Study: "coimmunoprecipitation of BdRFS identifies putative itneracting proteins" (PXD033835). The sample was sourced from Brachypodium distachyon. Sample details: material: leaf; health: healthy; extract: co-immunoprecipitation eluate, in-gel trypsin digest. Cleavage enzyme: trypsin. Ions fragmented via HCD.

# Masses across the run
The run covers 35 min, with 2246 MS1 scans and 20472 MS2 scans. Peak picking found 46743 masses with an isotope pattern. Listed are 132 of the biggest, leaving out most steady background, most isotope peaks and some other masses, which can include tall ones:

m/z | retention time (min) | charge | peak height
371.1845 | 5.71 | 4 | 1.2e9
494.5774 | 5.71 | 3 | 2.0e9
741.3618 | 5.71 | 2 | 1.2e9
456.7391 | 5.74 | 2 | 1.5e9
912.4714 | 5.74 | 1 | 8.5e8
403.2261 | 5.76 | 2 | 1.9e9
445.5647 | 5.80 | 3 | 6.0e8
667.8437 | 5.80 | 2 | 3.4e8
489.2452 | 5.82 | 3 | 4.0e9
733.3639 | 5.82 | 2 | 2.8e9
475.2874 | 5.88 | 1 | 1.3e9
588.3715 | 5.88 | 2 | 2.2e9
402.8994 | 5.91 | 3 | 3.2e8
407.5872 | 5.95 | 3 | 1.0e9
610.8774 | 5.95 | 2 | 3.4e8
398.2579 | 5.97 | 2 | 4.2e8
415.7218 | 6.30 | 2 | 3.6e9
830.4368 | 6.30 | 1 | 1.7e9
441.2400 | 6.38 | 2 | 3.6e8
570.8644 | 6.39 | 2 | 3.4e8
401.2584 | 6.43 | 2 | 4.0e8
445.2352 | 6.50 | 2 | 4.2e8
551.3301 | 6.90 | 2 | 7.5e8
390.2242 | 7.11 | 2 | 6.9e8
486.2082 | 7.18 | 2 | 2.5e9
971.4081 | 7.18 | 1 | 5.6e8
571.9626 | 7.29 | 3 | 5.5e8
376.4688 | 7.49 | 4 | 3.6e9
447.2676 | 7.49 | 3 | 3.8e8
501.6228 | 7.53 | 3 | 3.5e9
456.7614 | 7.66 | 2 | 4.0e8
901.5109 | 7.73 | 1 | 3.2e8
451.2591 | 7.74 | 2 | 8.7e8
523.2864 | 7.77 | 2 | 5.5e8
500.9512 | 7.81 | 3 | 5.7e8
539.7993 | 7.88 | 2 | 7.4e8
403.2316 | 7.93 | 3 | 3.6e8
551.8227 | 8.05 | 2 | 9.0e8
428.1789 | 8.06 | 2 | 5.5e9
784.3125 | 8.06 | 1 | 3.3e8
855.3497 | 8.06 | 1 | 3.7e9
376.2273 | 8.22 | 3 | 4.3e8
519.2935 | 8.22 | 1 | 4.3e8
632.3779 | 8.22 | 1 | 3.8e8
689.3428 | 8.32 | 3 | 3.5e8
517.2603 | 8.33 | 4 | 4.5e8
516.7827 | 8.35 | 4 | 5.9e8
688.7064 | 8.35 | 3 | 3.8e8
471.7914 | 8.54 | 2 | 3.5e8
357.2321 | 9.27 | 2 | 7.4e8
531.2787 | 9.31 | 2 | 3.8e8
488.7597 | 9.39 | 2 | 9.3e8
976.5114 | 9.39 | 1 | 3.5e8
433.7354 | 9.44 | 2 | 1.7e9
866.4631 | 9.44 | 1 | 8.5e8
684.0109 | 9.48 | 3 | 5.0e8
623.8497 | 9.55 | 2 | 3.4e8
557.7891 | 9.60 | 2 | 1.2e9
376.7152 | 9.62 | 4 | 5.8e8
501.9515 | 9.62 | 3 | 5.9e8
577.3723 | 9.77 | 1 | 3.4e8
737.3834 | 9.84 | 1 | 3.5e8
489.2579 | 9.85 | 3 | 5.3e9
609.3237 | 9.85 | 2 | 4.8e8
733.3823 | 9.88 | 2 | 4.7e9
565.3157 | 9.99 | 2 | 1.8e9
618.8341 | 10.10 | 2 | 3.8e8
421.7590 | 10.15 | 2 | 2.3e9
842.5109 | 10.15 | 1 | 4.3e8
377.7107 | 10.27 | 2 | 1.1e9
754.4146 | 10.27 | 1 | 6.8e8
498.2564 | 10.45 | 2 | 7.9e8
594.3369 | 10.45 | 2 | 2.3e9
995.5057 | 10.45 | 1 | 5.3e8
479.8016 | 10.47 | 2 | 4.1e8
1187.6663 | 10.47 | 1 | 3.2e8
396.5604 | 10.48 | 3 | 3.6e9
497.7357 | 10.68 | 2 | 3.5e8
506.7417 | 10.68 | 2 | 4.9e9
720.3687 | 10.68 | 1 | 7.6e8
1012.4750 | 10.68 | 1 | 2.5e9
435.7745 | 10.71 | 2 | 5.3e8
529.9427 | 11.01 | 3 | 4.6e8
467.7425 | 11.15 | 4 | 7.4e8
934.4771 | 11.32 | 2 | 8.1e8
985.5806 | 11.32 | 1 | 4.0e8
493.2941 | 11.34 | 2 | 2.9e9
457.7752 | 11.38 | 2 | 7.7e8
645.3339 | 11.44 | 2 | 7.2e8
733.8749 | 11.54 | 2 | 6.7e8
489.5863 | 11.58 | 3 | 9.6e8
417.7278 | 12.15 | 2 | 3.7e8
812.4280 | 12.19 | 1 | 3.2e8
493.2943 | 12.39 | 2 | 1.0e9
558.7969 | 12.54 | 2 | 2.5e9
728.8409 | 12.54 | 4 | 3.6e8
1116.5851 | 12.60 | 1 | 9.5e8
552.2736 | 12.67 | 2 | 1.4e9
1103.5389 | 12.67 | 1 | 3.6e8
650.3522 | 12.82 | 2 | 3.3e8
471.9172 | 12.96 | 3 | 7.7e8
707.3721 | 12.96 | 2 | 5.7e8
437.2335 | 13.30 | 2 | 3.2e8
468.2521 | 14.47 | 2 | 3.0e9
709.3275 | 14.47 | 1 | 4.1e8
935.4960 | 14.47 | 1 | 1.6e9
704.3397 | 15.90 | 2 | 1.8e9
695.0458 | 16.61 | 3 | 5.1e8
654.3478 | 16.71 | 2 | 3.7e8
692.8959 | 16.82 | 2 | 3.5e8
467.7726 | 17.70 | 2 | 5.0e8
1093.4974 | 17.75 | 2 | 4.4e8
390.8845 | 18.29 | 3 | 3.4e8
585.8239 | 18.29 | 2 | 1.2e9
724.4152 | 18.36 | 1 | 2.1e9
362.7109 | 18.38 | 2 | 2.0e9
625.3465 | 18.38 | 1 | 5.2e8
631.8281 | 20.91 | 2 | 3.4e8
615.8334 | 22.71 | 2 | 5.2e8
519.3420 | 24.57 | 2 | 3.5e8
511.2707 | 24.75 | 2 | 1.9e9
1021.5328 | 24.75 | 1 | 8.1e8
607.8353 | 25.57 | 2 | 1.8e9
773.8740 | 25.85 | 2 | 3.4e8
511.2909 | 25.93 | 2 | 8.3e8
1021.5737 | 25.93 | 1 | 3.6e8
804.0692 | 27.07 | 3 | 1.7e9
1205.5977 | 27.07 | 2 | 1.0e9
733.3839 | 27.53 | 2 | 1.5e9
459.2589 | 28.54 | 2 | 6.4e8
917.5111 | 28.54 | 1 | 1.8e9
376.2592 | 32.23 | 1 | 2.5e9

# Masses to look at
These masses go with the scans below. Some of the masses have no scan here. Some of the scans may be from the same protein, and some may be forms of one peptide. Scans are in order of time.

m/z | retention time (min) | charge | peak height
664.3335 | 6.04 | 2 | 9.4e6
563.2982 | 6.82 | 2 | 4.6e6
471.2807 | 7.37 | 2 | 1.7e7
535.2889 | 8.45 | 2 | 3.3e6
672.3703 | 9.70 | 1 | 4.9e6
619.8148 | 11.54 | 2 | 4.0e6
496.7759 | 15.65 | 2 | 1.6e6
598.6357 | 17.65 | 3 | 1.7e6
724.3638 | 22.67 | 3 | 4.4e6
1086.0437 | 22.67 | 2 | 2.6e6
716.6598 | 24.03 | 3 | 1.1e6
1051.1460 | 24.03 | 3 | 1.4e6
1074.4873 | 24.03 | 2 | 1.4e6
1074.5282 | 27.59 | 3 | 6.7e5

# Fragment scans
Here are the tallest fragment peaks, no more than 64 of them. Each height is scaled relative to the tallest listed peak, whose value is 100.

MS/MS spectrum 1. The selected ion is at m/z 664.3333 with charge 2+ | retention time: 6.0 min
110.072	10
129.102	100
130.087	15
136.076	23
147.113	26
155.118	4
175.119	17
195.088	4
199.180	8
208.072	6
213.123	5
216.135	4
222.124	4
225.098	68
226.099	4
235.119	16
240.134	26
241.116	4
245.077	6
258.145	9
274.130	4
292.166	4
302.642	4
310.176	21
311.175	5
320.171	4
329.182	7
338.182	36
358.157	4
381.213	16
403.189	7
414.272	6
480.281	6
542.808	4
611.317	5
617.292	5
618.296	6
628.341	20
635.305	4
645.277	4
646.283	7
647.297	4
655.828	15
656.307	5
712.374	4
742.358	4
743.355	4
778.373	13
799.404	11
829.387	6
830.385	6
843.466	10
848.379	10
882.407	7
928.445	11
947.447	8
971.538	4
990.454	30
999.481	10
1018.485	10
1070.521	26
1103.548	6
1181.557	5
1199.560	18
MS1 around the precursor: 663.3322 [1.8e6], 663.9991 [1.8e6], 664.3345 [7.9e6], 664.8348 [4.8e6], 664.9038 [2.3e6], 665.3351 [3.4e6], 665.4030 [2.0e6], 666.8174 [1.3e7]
Interpretation: KEAAESTMVAYK
Match confidence: very high, 99%
What each peak is: y1-H2O 129.102 | y1 147.113 | b2-H2O 240.134 | y10 1070.521 | Imm-Y 136.076 | y2 310.176 | y11 1199.560 | y3 381.213 | y1-NH3 130.087 | y7 799.404 | y8 928.445 | y9 999.481 | b10 1018.485 | b8 848.379 | b2 258.145 | b9 947.447 | b3 329.182 | y4 480.281 | b3-H2O 311.175 | b11 1181.557 | y5 611.317 | b2-NH3 241.116 | y6 712.374 | y2-H2O 292.166

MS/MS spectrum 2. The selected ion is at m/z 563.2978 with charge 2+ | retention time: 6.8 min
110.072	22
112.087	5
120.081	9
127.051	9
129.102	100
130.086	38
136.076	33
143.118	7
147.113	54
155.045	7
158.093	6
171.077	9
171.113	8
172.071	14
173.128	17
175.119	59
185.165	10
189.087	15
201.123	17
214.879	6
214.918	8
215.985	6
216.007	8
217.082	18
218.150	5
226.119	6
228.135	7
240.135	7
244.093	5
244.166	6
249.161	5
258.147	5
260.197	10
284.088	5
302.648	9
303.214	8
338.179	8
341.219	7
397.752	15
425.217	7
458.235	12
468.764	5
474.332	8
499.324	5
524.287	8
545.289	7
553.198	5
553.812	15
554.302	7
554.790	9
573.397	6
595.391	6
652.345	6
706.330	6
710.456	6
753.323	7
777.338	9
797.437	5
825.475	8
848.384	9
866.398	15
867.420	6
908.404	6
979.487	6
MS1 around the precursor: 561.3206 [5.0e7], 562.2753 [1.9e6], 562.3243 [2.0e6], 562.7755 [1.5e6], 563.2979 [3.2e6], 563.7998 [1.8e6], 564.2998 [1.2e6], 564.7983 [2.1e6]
Interpretation: GNEDHVTLIK
Match confidence: very high, 99%
What each peak is: y1-H2O 129.102 | y1 147.113 | y1-NH3 130.086 | Imm-H 110.072 | b8 866.398 | b2 172.071 | y2 260.197 | b8-H2O 848.384 | p-NH3 2+ 554.790 | y7 825.475 | y4 474.332 | b7 753.323 | b2-NH3 155.045 | b9 979.487 | y5 573.397 | y6 710.456 | b5 553.198 | b3-NH3 284.088 | y8-H2O 2+ 468.764

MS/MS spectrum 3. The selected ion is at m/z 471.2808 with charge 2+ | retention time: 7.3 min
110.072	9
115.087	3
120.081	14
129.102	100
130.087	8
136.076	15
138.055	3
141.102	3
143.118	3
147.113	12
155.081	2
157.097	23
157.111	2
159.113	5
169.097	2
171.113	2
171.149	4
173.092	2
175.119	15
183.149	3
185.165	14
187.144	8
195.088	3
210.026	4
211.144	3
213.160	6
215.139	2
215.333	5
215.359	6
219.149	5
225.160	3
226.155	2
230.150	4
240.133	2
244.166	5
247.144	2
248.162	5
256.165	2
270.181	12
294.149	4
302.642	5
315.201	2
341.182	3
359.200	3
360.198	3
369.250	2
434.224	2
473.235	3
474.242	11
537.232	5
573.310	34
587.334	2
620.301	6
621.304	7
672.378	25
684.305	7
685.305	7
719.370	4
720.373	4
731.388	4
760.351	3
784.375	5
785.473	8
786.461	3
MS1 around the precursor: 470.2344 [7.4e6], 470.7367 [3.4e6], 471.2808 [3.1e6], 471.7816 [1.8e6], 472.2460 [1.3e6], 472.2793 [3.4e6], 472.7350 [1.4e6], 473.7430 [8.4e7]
Interpretation: GVIVVNNAR
Match confidence: very high, 99%
What each peak is: a2 129.102 | y5 573.310 | y6 672.378 | b2 157.097 | y1 175.119 | internal-VI-CO 185.165 | b3 270.181 | y4 474.242 | internal-VI 213.160 | y3 360.198 | b4 369.250

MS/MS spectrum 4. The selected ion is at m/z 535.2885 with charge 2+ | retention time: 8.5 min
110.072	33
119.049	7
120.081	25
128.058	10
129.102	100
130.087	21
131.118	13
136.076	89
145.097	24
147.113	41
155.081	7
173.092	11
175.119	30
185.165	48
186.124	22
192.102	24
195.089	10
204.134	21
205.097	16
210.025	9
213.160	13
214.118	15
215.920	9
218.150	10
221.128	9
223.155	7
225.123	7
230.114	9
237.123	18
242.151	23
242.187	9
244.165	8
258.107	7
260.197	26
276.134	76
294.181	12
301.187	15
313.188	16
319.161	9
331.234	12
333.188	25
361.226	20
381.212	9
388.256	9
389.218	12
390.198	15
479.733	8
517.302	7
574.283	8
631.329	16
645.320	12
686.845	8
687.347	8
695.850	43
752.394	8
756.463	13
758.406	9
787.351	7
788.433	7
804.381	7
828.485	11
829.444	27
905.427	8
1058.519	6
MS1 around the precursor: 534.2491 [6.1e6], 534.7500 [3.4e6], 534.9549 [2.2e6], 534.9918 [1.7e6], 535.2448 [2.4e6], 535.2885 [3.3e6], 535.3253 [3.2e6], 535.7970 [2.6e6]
Interpretation: no reliable match

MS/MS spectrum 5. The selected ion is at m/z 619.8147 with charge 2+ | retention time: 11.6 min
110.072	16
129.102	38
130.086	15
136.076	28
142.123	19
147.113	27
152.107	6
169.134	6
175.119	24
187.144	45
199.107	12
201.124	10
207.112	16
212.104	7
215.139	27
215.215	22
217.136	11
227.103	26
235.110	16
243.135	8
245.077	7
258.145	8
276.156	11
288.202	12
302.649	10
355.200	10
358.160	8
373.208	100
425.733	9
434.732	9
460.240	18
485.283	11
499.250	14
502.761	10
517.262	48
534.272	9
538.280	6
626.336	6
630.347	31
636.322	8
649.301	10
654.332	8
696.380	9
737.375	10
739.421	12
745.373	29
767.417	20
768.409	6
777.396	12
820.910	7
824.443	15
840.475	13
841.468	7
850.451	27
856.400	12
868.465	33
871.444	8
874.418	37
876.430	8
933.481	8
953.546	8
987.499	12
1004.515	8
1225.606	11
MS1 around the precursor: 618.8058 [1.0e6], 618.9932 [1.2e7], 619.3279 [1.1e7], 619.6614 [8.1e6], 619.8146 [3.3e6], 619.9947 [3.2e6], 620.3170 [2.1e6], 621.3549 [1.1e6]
Interpretation: YAAGVKDMLDR
Match confidence: very high, 99%
What each peak is: Imm-Y 136.076 | y1 175.119 | a2 207.112 | b2 235.110 | y9-NH3 987.499 | y6 777.396 | y5 649.301 | y9 2+ 502.761 | y4 534.272 | y9 1004.515 | y8 933.481 | y10 2+ 538.280
Probably mixed in: LTNRPNATIEDIGSPEK [z=3] - y1 147.113 | b2 215.139 | y2 276.156 | y3 373.208 | y4 460.240 | b4 485.283 | y5 517.262 | y6 630.347 | b6 696.380 | y7 745.373 | b7 767.417 | b8 868.465 | y8 874.418

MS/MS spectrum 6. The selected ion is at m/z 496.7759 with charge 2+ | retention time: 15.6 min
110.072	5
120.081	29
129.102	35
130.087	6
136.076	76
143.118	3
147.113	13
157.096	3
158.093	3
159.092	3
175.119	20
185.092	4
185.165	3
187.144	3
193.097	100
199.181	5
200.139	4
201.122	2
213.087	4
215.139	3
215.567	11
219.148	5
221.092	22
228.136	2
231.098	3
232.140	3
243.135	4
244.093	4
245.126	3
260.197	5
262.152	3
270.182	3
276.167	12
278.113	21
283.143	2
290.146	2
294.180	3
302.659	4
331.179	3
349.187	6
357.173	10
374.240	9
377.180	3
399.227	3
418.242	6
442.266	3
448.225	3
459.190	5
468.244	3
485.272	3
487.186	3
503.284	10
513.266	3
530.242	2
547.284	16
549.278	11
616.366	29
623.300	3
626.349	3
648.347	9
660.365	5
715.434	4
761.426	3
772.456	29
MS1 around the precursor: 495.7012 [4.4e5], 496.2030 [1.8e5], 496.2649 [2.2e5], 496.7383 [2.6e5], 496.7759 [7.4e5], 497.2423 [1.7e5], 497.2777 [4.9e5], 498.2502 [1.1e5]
Interpretation: GYGVIENIK
Match confidence: very high, 99%
What each peak is: a2 193.097 | Imm-Y 136.076 | y1-H2O 129.102 | y5 616.366 | y7 772.456 | b2 221.092 | b3 278.113 | y1 147.113 | y4 503.284 | y3 374.240 | y1-NH3 130.087 | a4 349.187 | y2 260.197 | internal-NI-CO 200.139 | internal-IE 243.135 | y6 715.434 | internal-EN 244.093 | internal-IE-CO 215.139 | y4-H2O 485.272 | internal-GVI 270.182 | internal-GV 157.096 | b4 377.180 | internal-NI 228.136

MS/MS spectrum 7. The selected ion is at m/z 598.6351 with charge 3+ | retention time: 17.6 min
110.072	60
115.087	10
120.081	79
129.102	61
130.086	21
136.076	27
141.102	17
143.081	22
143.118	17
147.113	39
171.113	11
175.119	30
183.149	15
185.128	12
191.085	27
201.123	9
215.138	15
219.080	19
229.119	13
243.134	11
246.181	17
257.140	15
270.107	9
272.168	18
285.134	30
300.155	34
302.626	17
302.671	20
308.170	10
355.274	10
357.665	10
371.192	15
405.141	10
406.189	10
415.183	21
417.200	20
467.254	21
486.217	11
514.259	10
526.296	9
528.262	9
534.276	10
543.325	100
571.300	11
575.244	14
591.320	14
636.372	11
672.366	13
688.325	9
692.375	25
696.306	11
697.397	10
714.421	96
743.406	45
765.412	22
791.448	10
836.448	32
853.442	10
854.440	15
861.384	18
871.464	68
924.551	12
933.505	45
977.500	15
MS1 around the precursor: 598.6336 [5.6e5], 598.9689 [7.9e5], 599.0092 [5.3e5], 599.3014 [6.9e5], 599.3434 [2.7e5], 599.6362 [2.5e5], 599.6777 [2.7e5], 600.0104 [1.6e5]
Interpretation: HFKGEDFPAENYIVK
Match confidence: very high, 99%
What each peak is: Imm-F 120.081 | y1-H2O 129.102 | Imm-H 110.072 | y8 933.505 | y1 147.113 | b5 2+ 300.155 | y7 836.448 | b2 285.134 | Imm-Y 136.076 | y6 765.412 | y8 2+ 467.254 | y1-NH3 130.086 | b7 861.384 | y2 246.181 | a2 257.140 | internal-PAENY 575.244 | b6-H2O 696.306 | y5 636.372 | b6 2+ 357.665

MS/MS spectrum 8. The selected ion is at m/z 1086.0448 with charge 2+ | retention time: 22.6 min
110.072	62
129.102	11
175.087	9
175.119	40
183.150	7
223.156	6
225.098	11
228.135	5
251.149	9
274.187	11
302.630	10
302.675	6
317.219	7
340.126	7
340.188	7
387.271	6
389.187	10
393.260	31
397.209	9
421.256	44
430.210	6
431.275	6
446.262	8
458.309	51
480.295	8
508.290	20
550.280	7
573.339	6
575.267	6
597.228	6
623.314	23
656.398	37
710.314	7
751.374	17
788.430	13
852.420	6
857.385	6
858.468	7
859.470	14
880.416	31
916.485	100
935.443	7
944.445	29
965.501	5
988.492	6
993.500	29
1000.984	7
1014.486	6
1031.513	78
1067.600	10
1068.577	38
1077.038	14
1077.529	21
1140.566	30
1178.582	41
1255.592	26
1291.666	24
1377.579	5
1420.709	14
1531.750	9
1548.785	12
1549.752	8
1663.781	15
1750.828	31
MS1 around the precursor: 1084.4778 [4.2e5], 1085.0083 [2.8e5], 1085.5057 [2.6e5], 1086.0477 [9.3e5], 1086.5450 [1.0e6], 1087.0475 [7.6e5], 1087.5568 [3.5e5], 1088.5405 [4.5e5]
Interpretation: GLLHSDQELFNGASQDALVR picked at isotope +1
Match confidence: high, 90%
What each peak is: y9 916.485 | Imm-H 110.072 | y4 458.309 | b4 421.256 | y1 175.119 | b8 880.416 | a4 393.260 | b10 1140.566 | b9 993.500 | b6 623.314 | b5 508.290 | b7 751.374 | y8 859.470 | p-NH3 2+ 1077.038 | y7 788.430 | internal-HS 225.098 | y2 274.187 | internal-LH 251.149 | a5 480.295 | internal-HSD 340.126 | y17-NH3 2+ 935.443 | internal-LH-CO 223.156 | y5 573.339 | a8 852.420 | y3 387.271 | a9 965.501

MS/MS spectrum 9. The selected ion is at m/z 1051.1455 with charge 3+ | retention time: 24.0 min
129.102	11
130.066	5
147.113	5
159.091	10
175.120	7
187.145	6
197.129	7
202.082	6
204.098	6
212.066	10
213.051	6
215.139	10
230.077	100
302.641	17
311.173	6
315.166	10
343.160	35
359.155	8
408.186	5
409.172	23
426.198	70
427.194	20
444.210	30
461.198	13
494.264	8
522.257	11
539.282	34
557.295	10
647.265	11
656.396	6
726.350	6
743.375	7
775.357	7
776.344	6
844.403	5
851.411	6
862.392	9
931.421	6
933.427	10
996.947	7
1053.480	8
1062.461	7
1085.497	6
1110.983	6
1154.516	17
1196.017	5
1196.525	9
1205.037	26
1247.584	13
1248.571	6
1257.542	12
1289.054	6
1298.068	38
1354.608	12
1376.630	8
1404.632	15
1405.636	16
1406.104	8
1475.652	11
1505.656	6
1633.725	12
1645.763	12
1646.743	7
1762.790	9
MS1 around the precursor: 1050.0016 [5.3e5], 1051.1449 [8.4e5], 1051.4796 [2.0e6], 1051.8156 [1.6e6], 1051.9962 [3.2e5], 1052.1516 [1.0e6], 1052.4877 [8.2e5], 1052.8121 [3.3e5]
Interpretation: DNLTLWTSDLTEEGAEEGKEASKGEAGEGQ
Match confidence: very high, 99%
What each peak is: b2 230.077 | b4-H2O 426.198 | y25 2+ 1298.068 | b3 343.160 | b5-H2O 539.282 | b4 444.210 | y24 2+ 1205.037 | y23 2+ 1154.516 | y5 461.198 | y13 1247.584 | y26 2+ 1354.608 | y17 1633.725 | y7 647.265 | y10 933.427 | b5 557.295 | a3 315.166 | Imm-W 159.091 | b2-H2O 212.066 | internal-LT 215.139 | y9 862.392 | y18 1762.790 | y24-NH3 2+ 1196.525 | y14 1376.630 | y21 2+ 1053.480 | internal-LT-H2O 197.129 | b6 743.375 | y20 2+ 996.947 | b15 1646.743 | y8 775.357 | y11 1062.461 | y2 204.098 | b6-NH3 726.350 | internal-LT-CO 187.145 | y25-H2O 2+ 1289.054 | y15 1505.656 | a2 202.082 | b2-NH3 213.051 | y22 2+ 1110.983 | b7 844.403 | y24-H2O 2+ 1196.017

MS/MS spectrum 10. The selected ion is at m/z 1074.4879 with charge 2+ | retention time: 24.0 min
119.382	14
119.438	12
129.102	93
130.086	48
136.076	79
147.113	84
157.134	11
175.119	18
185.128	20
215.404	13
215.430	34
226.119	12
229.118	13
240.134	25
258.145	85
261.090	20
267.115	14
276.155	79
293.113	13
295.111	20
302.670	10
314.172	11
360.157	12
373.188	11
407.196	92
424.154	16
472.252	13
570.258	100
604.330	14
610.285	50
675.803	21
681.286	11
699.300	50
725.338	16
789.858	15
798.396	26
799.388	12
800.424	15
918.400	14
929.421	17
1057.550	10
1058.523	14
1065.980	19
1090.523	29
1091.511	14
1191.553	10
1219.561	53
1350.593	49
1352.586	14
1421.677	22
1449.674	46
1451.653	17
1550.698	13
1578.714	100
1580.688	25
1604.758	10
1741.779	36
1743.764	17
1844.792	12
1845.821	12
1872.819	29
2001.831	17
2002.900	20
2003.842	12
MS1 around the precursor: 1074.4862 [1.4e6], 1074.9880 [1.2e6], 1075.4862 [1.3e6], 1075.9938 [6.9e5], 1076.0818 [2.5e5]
Interpretation: LAEQAERYEEMVEYMEK
Match confidence: very high, 99%
What each peak is: y4 570.258 | b13 1578.714 | y1-H2O 129.102 | y3 407.196 | y2-H2O 258.145 | y1 147.113 | Imm-Y 136.076 | y2 276.155 | b10 1219.561 | b10 2+ 610.285 | y5 699.300 | b11 1350.593 | y1-NH3 130.086 | b12 1449.674 | b14 1741.779 | b9 1090.523 | b15 1872.819 | a12 1421.677 | b11 2+ 675.803 | internal-YM 295.111 | b2 185.128 | internal-EM 261.090 | p-NH3 2+ 1065.980 | y7 929.421 | b16 2001.831 | b12 2+ 725.338 | internal-EYM 424.154 | b13 2+ 789.858 | internal-YM-CO 267.115 | internal-YE 293.113 | internal-VE 229.118 | internal-EMV 360.157 | a2 157.134 | y5-H2O 681.286 | b3 314.172

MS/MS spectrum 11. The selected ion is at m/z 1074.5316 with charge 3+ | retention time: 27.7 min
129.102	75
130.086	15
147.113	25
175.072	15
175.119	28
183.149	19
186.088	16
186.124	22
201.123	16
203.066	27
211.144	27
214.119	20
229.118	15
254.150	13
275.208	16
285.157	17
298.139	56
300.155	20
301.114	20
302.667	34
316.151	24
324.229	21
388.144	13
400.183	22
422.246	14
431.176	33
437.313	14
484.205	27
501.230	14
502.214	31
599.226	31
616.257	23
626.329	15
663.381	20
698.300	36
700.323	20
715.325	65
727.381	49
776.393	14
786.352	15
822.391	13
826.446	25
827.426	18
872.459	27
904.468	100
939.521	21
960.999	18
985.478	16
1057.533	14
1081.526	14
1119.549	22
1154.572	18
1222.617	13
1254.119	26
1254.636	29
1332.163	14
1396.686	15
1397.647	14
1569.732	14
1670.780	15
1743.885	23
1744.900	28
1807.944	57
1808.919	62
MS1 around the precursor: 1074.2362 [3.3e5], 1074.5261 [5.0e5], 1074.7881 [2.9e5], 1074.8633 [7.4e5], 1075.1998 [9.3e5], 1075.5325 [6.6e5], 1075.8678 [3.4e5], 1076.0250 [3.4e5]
Interpretation: DSLDANVAQANSDLPGPTSSLNDLVTGFM(ox)KK
Match confidence: very high, 99%
What each peak is: y17 2+ 904.468 | y1-H2O 129.102 | b7 715.325 | y17 1807.944 | b3-H2O 298.139 | y6 727.381 | b7-NH3 698.300 | b4 431.176 | b5 502.214 | b6-NH3 599.226 | internal-LP 211.144 | b2 203.066 | b5-H2O 484.205 | y24 2+ 1254.119 | y1 147.113 | y7 826.446 | b3 316.151 | b6 616.257 | internal-DANV 400.183 | internal-NV-CO 186.124 | y8 939.521 | internal-LDA 300.155 | internal-DAN 301.114 | y6-CH4SO 663.381 | internal-NV 214.119 | internal-LP-CO 183.149 | y22 2+ 1154.572 | y18 2+ 960.999 | y15 2+ 827.426 | y4 2+ 285.157 | internal-SL 201.123 | y2 275.208 | internal-AN 186.088 | y5 626.329 | a2 175.072 | b8 786.352 | y1-NH3 130.086 | internal-LD 229.118 | y3 422.246 | internal-ANSD 388.144

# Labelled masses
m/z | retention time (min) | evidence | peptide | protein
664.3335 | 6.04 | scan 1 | KEAAESTMVAYK | GF14b
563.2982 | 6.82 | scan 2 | GNEDHVTLIK | GF14b
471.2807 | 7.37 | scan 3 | GVIVVNNAR | Formate dehydrogenase, mitochondrial (I1GYL4)
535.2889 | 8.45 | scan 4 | not assigned | -
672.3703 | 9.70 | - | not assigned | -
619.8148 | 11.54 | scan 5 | YAAGVKDMLDR | Formate dehydrogenase, mitochondrial (I1GYL4)
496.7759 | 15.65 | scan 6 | GYGVIENIK | Peroxidase (I1GR63)
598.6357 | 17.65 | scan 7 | HFKGEDFPAENYIVK | Formate dehydrogenase, mitochondrial (I1GYL4)
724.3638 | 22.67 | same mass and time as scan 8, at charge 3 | GLLHSDQELFNGASQDALVR picked at isotope +1 | Peroxidase (I1HZ52)
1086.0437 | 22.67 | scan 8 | GLLHSDQELFNGASQDALVR picked at isotope +1 | Peroxidase (I1HZ52)
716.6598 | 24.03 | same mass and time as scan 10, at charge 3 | LAEQAERYEEMVEYMEK | GF14b
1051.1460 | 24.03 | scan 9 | DNLTLWTSDLTEEGAEEGKEASKGEAGEGQ | GF14b
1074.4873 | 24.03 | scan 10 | LAEQAERYEEMVEYMEK | GF14b
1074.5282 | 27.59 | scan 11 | DSLDANVAQANSDLPGPTSSLNDLVTGFM(ox)KK | Peroxidase (I1GR63)

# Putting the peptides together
- Scans 1, 2, 9 and 10: 4 peptides of GF14b protein (GF14b, I1I791). These scans cover residues 12-28, 75-84, 143-154 and 227-256 of its 256 residues.
- Scans 3, 5 and 7: 3 peptides of Formate dehydrogenase, mitochondrial (LOC100830190, I1GYL4). These scans cover residues 275-283 and 343-368 of its 377 residues.
- Scans 6 and 11: 2 peptides of Peroxidase (LOC100833944, I1GR63). These scans cover residues 95-103 and 144-174 of its 317 residues.